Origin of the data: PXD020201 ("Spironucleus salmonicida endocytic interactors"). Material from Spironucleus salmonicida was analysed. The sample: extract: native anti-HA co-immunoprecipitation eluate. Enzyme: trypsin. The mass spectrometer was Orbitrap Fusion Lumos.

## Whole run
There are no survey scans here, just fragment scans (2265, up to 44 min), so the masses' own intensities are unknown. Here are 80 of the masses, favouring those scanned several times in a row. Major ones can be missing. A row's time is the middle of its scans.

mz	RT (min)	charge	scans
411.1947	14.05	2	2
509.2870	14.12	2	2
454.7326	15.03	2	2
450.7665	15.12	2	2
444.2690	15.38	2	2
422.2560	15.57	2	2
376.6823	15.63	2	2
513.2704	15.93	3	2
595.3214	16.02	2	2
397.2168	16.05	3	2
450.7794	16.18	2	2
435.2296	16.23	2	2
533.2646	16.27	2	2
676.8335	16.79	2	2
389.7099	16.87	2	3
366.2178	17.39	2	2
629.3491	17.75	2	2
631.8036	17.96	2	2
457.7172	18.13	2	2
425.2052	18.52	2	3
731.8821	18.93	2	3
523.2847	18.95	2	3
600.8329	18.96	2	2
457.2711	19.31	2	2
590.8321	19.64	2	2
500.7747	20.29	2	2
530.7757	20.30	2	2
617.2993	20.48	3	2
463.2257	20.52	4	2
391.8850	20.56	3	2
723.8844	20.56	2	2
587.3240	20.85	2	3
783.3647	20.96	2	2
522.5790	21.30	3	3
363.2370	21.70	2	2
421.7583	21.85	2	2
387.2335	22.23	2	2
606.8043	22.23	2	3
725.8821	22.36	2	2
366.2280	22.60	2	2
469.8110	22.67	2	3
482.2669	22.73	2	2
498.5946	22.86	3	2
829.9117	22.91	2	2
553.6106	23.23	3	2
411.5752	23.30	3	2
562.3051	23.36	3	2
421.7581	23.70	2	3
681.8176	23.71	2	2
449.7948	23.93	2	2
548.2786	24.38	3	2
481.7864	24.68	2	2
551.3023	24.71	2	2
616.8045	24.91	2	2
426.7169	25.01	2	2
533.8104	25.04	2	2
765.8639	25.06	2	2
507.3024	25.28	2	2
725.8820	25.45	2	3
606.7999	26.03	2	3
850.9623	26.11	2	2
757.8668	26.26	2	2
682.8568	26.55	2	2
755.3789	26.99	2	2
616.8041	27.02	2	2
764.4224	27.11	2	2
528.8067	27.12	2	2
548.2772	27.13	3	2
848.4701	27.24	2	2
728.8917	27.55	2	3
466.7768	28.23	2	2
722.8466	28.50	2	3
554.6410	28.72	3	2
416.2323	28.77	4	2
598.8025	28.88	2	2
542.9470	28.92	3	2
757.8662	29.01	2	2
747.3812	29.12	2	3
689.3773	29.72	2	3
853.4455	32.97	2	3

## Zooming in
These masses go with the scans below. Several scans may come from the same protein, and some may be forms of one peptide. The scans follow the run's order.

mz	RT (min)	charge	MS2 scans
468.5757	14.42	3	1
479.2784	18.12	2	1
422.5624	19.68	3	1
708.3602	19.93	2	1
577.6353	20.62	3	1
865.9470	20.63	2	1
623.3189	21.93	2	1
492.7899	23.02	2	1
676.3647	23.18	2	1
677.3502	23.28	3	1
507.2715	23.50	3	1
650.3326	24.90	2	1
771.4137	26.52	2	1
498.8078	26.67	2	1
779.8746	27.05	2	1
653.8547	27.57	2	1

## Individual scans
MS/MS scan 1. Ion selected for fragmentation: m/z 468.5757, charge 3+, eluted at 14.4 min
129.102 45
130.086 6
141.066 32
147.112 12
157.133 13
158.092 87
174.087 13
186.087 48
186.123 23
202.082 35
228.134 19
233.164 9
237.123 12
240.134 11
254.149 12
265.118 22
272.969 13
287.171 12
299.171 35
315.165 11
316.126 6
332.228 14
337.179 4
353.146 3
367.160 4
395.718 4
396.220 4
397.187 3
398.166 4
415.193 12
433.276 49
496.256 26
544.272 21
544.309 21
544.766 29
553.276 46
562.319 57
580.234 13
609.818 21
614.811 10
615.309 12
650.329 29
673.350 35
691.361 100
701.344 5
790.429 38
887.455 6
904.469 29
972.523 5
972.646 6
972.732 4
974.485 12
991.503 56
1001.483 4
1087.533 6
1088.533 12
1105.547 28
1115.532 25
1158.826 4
Rank 1: NAINSNVEETGKK, probability 99%
From: Dynein heavy chain (SS50377_17131, V6LF91)
Matched peaks: 129.102 y1-H2O; 130.086 y1-NH3; 147.112 y1; 158.092 a2; 174.087 int(NS-CO); 186.087 b2; 186.123 int(GK); 202.082 int(NS); 228.134 int(IN); 287.171 int(TGK); 299.171 b3; 315.165 int(INS); 316.126 int(NSN); 332.228 y3; 337.179 y6-H2O++; 395.718 y7++; 415.193 int(NSNV); 433.276 y4; 496.256 y9++; 544.272 y10-H2O++; 544.309 y5-H2O; 544.766 y10-NH3++; 553.276 y10++; 562.319 y5; 609.818 y11++; 673.350 y6-H2O; 691.361 y6; 790.429 y7; 904.469 y8; 974.485 y9-NH3; 991.503 y9; 1087.533 y10-H2O; 1105.547 y10

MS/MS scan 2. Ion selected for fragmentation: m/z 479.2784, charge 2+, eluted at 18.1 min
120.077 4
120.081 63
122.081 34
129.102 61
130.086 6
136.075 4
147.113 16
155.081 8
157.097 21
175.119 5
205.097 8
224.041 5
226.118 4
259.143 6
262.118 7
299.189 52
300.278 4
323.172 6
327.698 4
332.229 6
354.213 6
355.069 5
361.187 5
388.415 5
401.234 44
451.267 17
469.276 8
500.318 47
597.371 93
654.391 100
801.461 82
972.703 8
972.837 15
Rank 1: GVFGPPAGKK, probability 99%
From: Dynein heavy chain (SS50377_17131, V6LF91)
Matched peaks: 120.081 immonium F; 129.102 a2; 130.086 y1-NH3; 147.113 y1; 155.081 int(GP); 157.097 b2; 205.097 int(FG); 226.118 int(PAG); 299.189 y6++; 323.172 int(GPPA); 327.698 y7++; 332.229 y3; 354.213 int(PAGK); 361.187 b4; 401.234 y8++; 451.267 int(PPAGK); 500.318 y5; 597.371 y6; 654.391 y7; 801.461 y8

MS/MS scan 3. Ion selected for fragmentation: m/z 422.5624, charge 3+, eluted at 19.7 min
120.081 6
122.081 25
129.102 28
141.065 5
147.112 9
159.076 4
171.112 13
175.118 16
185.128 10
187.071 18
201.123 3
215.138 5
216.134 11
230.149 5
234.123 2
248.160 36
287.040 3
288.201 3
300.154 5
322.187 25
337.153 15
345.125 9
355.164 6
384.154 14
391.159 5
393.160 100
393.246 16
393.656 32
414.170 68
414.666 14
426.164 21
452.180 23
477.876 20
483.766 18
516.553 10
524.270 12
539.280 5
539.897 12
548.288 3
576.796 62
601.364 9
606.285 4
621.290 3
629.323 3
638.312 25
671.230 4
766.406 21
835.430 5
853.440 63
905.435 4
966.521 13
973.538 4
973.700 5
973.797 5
Rank 1: IGEISKNFETK, probability 99%
From: Dynein heavy chain (SS50377_17131, V6LF91)
Matched peaks: 120.081 immonium F; 129.102 y1-H2O; 147.112 y1; 171.112 b2; 230.149 y2-H2O; 248.160 y2; 300.154 b3; 391.159 int(NFE); 483.766 y8++; 524.270 y4; 539.280 y9-H2O++; 548.288 y9++; 576.796 y10++; 621.290 y5-NH3; 638.312 y5; 766.406 y6; 835.430 y7-H2O; 853.440 y7; 966.521 y8

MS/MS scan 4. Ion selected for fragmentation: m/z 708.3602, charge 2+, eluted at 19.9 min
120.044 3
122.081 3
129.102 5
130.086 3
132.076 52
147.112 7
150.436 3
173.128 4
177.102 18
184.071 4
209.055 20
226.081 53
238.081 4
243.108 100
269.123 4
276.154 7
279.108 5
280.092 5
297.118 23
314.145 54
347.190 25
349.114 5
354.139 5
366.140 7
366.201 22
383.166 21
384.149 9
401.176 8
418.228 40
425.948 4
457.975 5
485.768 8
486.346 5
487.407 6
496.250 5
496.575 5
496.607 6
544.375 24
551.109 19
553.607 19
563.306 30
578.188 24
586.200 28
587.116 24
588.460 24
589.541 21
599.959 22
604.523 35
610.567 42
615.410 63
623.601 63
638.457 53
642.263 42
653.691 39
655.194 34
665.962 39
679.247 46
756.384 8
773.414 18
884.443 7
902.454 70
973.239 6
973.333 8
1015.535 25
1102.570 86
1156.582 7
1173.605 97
Rank 1: NQASIEQNLAAEK, probability 99%
From: Dynein heavy chain (SS50377_17131, V6LF91)
Matched peaks: 129.102 y1-H2O; 130.086 y1-NH3; 147.112 y1; 226.081 b2-NH3; 243.108 b2; 276.154 y2; 297.118 b3-NH3; 314.145 b3; 347.190 y3; 383.166 b4-H2O; 384.149 b4-NH3; 401.176 b4; 418.228 y4; 496.250 b5-H2O; 756.384 y7-NH3; 773.414 y7; 884.443 y8-H2O; 902.454 y8; 1015.535 y9; 1102.570 y10; 1156.582 y11-NH3; 1173.605 y11

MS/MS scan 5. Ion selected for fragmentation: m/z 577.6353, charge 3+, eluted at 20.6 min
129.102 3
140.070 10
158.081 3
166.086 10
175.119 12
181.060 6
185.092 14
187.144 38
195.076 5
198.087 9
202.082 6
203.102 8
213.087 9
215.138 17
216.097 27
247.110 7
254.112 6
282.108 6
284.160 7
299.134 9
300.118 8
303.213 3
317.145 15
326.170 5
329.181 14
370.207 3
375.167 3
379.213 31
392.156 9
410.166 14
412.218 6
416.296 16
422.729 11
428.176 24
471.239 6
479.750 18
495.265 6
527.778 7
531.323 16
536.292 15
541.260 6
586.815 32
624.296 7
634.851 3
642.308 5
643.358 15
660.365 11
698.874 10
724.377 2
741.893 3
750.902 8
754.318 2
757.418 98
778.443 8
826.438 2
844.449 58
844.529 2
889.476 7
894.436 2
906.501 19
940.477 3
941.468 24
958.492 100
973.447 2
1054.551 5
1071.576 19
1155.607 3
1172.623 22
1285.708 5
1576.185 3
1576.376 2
Rank 1: ETSQITINSPEDIKR, probability 99%
From: Dynein heavy chain (SS50377_17131, V6LF91)
Matched peaks: 175.119 y1; 185.092 int(SP); 187.144 int(IT-CO); 198.087 int(SQ-H2O); 202.082 int(NS); 203.102 a2; 213.087 b2-H2O; 215.138 int(IT); 216.097 int(SQ); 299.134 int(NSP); 300.118 b3-H2O; 303.213 y2; 317.145 int(TSQ); 329.181 int(SQI); 370.207 y6-H2O++; 379.213 y6++; 412.218 int(INSP); 416.296 y3; 422.729 y7++; 428.176 b4-H2O; 471.239 y8-NH3++; 479.750 y8++; 527.778 y9-NH3++; 531.323 y4; 536.292 y9++; 541.260 b5-H2O; 586.815 y10++; 642.308 b6-H2O; 643.358 y11++; 660.365 y5; 698.874 y12-NH3++; 741.893 y13-H2O++; 750.902 y13++; 757.418 y6; 826.438 y7-H2O; 844.449 y7; 940.477 y8-H2O; 941.468 y8-NH3; 958.492 y8; 1054.551 y9-NH3; 1071.576 y9; 1155.607 y10-NH3; 1172.623 y10; 1285.708 y11

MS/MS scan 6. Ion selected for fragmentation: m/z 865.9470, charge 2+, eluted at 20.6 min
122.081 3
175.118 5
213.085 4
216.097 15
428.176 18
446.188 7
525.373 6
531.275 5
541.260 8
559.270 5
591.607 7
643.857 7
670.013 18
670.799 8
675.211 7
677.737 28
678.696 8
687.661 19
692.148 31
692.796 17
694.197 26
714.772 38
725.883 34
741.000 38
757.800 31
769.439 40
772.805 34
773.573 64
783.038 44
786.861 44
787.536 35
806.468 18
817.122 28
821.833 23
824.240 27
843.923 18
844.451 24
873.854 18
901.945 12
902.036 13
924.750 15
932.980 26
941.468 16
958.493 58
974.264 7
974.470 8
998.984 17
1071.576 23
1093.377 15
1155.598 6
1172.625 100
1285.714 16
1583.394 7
The same neutral mass as scan 5, in a different charge state and at about the same time. Shared peaks include that scan's y1, y7, y8, y9, y10 and y11.
Rank 1: ETSQITINSPEDIKR, probability 99%
From: Dynein heavy chain (SS50377_17131, V6LF91)
Matched peaks: 175.118 y1; 213.085 b2-H2O; 428.176 b4-H2O; 446.188 b4; 531.275 a5; 541.260 b5-H2O; 559.270 b5; 844.451 y7; 941.468 y8-NH3; 958.493 y8; 974.470 b9; 1071.576 y9; 1155.598 y10-NH3; 1172.625 y10; 1285.714 y11

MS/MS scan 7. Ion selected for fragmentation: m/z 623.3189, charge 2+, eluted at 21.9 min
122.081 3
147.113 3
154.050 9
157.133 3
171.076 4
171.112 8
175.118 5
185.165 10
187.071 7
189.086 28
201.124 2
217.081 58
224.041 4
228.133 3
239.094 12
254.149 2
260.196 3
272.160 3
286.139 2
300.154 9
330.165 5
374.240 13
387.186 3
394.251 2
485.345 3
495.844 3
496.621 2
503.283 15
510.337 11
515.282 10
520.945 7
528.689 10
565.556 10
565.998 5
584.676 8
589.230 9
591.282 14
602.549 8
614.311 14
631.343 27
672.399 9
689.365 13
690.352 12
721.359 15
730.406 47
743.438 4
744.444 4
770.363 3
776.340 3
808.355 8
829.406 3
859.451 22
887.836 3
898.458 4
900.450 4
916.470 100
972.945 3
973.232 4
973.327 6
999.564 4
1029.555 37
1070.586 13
Rank 1: SELGEVQENLK, probability 99%
From: Dynein heavy chain (SS50377_17131, V6LF91)
Matched peaks: 147.113 y1; 171.112 int(LG); 187.071 int(GE); 189.086 a2; 217.081 b2; 228.133 int(VQ); 260.196 y2; 286.139 int(GEV); 300.154 int(ELG); 330.165 b3; 374.240 y3; 387.186 b4; 503.283 y4; 515.282 y9++; 614.311 precursor-H2O++; 631.343 y5; 730.406 y6; 859.451 y7; 898.458 y8-H2O; 916.470 y8; 1029.555 y9

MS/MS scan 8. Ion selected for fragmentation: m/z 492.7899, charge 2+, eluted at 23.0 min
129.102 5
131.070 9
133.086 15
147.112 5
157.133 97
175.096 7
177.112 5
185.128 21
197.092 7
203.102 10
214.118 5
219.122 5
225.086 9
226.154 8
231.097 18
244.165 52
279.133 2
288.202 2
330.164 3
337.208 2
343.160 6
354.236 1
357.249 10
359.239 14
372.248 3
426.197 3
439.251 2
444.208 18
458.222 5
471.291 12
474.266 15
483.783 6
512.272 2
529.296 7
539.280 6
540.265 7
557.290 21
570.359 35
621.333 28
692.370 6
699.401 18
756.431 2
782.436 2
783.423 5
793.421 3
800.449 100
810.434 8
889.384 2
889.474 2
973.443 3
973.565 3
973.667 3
Rank 1: AITEVNLPK, probability 99%
From: Dynein heavy chain (SS50377_17131, V6LF91)
Matched peaks: 129.102 y1-H2O; 147.112 y1; 157.133 a2; 185.128 b2; 203.102 int(TE-CO); 214.118 int(VN); 226.154 y2-H2O; 231.097 int(TE); 244.165 y2; 330.164 int(TEV); 343.160 int(EVN); 357.249 y3; 444.208 int(TEVN); 471.291 y4; 483.783 precursor-H2O++; 570.359 y5; 699.401 y6; 782.436 y7-H2O; 783.423 y7-NH3; 800.449 y7

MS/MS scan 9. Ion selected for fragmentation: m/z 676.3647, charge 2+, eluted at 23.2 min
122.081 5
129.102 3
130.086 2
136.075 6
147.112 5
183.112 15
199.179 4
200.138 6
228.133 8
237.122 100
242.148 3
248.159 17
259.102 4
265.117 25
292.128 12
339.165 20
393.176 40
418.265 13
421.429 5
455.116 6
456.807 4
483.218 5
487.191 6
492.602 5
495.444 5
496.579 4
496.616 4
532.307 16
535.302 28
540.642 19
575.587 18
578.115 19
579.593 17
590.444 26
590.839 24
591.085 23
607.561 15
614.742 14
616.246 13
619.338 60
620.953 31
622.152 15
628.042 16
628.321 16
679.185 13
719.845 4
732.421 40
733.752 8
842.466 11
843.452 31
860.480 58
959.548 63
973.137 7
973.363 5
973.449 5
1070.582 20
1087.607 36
Rank 1: TYQVQLSNGLTK, probability 99%
From: Dynein heavy chain (SS50377_17131, V6LF91)
Matched peaks: 129.102 y1-H2O; 130.086 y1-NH3; 136.075 immonium Y; 147.112 y1; 200.138 int(QV-CO); 228.133 int(QV); 237.122 a2; 242.148 int(QL); 248.159 y2; 259.102 int(SNG); 265.117 b2; 292.128 int(YQ); 393.176 b3; 418.265 y4; 532.307 y5; 535.302 y10-H2O++; 619.338 y6; 732.421 y7; 842.466 y8-H2O; 843.452 y8-NH3; 860.480 y8; 959.548 y9; 1070.582 y10-NH3; 1087.607 y10

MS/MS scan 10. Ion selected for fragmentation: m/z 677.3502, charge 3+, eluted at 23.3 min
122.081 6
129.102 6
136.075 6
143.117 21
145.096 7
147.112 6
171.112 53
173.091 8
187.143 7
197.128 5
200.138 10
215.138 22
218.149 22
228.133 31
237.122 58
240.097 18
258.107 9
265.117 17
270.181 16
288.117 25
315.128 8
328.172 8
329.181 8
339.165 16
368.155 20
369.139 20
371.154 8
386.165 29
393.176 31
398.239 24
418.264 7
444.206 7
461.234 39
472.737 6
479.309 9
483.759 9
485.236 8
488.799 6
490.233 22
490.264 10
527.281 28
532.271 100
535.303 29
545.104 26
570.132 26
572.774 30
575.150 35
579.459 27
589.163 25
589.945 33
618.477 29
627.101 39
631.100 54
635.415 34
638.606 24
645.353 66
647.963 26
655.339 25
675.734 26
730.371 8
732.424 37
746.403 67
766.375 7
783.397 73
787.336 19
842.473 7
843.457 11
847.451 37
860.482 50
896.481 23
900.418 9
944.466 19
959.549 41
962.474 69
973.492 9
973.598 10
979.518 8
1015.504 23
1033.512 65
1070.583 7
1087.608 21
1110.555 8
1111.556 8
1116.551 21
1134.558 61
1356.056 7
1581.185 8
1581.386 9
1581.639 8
Rank 1: VAVQEQQITADTTLANEAK, probability 99%
From: Dynein heavy chain (SS50377_17131, V6LF91)
Matched peaks: 129.102 y1-H2O; 143.117 a2; 145.096 int(TA-CO); 147.112 y1; 171.112 b2; 173.091 int(TA); 187.143 int(IT-CO); 197.128 int(IT-H2O); 200.138 y2-H2O; 215.138 int(IT); 218.149 y2; 228.133 int(VQ); 240.097 int(QE-H2O); 258.107 int(QE); 270.181 b3; 288.117 int(TAD); 315.128 int(ANE); 329.181 y3-H2O; 368.155 int(QEQ-H2O); 386.165 int(QEQ); 398.239 b4; 444.206 y4-NH3; 461.234 y4; 472.737 y9-H2O++; 485.236 int(VQEQ); 527.281 b5; 532.271 y5; 645.353 y6; 655.339 b6; 746.403 y7; 766.375 b7-NH3; 783.397 b7; 847.451 y8; 896.481 b8; 944.466 y9-H2O; 962.474 y9; 979.518 b9-H2O; 1015.504 y10-H2O; 1033.512 y10; 1116.551 y11-H2O; 1134.558 y11
Likely interfering peptide: TYQVQLSNGLTK, 2+, precursor 676.36. Ions: 265.117 b2; 393.176 b3; 418.264 y4; 732.424 y7; 860.482 y8; 959.549 y9; 1087.608 y10

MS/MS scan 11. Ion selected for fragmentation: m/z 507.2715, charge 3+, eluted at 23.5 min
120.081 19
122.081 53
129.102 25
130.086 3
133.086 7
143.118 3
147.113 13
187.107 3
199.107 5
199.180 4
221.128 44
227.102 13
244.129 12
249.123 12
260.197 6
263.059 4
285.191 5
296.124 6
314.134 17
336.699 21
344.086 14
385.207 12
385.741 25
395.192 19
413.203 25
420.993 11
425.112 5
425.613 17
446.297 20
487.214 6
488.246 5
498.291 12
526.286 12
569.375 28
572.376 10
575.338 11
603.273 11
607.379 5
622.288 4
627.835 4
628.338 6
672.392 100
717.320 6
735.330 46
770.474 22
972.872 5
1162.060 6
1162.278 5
Rank 1: TFDKENIPESVIK, probability 99%
From: Dynein heavy chain (SS50377_17131, V6LF91)
Matched peaks: 120.081 immonium F; 129.102 y1-H2O; 130.086 y1-NH3; 147.113 y1; 187.107 int(SV); 199.107 int(PE-CO); 221.128 a2; 227.102 int(PE); 244.129 int(DK); 249.123 b2; 260.197 y2; 296.124 int(PES-H2O); 314.134 int(PES); 336.699 y6++; 413.203 int(PESV); 446.297 y4; 487.214 int(DKEN); 526.286 int(PESVI); 575.338 y5; 603.273 b5-H2O; 627.835 y11-NH3++; 672.392 y6; 717.320 b6-H2O; 735.330 b6

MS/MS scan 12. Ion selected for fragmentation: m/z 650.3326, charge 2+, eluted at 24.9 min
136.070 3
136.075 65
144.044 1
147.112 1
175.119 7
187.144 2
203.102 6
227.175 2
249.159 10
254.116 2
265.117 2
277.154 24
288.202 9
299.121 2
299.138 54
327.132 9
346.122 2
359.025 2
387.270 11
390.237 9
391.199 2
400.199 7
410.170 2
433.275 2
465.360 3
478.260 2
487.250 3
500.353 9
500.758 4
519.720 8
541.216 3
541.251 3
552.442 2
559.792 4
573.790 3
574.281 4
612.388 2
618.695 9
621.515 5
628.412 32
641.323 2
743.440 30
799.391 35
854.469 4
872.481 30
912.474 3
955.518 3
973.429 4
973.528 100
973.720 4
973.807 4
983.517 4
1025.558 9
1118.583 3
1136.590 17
Rank 1: YYTEDQIVLR, probability 99%
From: Dynein heavy chain (SS50377_17131, V6LF91)
Matched peaks: 136.075 immonium Y; 175.119 y1; 265.117 int(YT); 288.202 y2; 299.138 a2; 327.132 b2; 346.122 int(TED); 387.270 y3; 410.170 b3-H2O; 478.260 y8-H2O++; 500.353 y4; 559.792 y9-H2O++; 628.412 y5; 641.323 precursor-H2O++; 743.440 y6; 854.469 y7-H2O; 872.481 y7; 955.518 y8-H2O; 973.528 y8; 1118.583 y9-H2O; 1136.590 y9

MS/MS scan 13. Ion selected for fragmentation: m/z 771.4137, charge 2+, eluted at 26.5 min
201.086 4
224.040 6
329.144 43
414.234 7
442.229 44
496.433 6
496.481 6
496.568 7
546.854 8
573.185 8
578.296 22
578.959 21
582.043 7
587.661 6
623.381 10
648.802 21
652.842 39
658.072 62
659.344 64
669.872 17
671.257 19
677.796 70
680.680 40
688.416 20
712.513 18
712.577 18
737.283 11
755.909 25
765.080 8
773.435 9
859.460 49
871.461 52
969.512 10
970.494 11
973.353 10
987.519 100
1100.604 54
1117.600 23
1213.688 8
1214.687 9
Rank 1: AEQLIQSLGGEQIR, probability 90%
From: Dynein heavy chain (SS50377_17131, V6LF91)
Matched peaks: 201.086 b2; 329.144 b3; 414.234 a4; 442.229 b4; 659.344 y6; 859.460 y8; 969.512 y9-H2O; 970.494 y9-NH3; 987.519 y9; 1100.604 y10; 1213.688 y11; 1214.687 y11 13C

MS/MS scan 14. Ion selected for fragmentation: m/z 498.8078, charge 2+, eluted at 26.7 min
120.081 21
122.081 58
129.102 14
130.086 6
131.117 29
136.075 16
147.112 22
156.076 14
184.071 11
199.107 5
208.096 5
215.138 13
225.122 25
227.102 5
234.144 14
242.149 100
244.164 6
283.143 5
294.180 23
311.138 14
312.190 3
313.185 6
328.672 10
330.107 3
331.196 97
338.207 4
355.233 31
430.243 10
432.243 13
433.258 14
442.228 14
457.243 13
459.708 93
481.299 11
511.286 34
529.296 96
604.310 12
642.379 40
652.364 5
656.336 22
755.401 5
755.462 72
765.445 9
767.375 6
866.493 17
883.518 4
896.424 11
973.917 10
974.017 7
Rank 1: LQLLPTPSK, probability 99%
From: Dynein heavy chain (SS50377_17131, V6LF91)
Matched peaks: 129.102 y1-H2O; 130.086 y1-NH3; 147.112 y1; 199.107 int(PT); 225.122 b2-NH3; 234.144 y2; 242.149 b2; 294.180 int(LPT-H2O); 312.190 int(LPT); 313.185 y3-H2O; 331.196 y3; 338.207 b3-NH3; 355.233 b3; 432.243 y4; 433.258 y8-H2O++; 511.286 y5-H2O; 529.296 y5; 642.379 y6; 755.462 y7; 866.493 y8-NH3; 883.518 y8

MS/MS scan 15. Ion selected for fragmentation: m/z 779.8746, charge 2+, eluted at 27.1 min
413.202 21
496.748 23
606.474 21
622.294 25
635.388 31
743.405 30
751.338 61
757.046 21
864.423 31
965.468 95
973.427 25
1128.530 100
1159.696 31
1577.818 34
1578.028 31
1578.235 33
Rank 1: TESLYTLETTMNR, probability 90%
From: Dynein heavy chain (SS50377_17131, V6LF91)
Matched peaks: 413.202 b4-H2O; 622.294 y5; 751.338 y6; 864.423 y7; 965.468 y8; 1128.530 y9

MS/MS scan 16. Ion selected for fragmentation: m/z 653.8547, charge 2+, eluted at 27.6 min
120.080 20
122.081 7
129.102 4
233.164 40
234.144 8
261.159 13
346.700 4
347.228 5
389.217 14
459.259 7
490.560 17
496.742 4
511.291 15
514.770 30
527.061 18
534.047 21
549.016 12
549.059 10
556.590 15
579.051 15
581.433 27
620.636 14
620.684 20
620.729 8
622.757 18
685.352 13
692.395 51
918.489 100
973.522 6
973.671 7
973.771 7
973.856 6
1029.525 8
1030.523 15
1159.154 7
Rank 1: FLQPEPTFISK, probability 99%
From: Dynein heavy chain (SS50377_17131, V6LF91)
Matched peaks: 120.080 immonium F; 129.102 y1-H2O; 233.164 a2; 234.144 y2; 261.159 b2; 346.700 y6++; 347.228 y3; 389.217 b3; 459.259 int(PTFI); 514.770 y9-H2O++; 685.352 int(PEPTFI); 692.395 y6; 918.489 y8; 1029.525 y9-NH3

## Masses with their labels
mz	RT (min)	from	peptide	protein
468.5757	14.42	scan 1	NAINSNVEETGKK	Dynein heavy chain (V6LF91)
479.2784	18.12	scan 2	GVFGPPAGKK	Dynein heavy chain (V6LF91)
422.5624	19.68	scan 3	IGEISKNFETK	Dynein heavy chain (V6LF91)
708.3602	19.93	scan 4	NQASIEQNLAAEK	Dynein heavy chain (V6LF91)
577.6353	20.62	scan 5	ETSQITINSPEDIKR	Dynein heavy chain (V6LF91)
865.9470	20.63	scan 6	ETSQITINSPEDIKR	Dynein heavy chain (V6LF91)
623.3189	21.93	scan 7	SELGEVQENLK	Dynein heavy chain (V6LF91)
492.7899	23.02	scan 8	AITEVNLPK	Dynein heavy chain (V6LF91)
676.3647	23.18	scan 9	TYQVQLSNGLTK	Dynein heavy chain (V6LF91)
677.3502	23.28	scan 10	VAVQEQQITADTTLANEAK	Dynein heavy chain (V6LF91)
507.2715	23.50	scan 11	TFDKENIPESVIK	Dynein heavy chain (V6LF91)
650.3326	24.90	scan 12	YYTEDQIVLR	Dynein heavy chain (V6LF91)
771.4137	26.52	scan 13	AEQLIQSLGGEQIR	Dynein heavy chain (V6LF91)
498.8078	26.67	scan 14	LQLLPTPSK	Dynein heavy chain (V6LF91)
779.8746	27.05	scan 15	TESLYTLETTMNR	Dynein heavy chain (V6LF91)
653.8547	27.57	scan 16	FLQPEPTFISK	Dynein heavy chain (V6LF91)

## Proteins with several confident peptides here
- Scans 1, 2, 3, 4, 5, 6, 7, 8, 9, 10, 11, 12, 13, 14, 15 and 16: 15 peptides of Dynein heavy chain (SS50377_17131, V6LF91). These scans cover residues 2027-2045, 2090-2100, 2125-2137, 2377-2387, 2670-2679, 2813-2821, 2855-2869, 3247-3258, 3287-3318, 3419-3431, 3486-3496, 3524-3536 and 3540-3553 of its 4713 residues.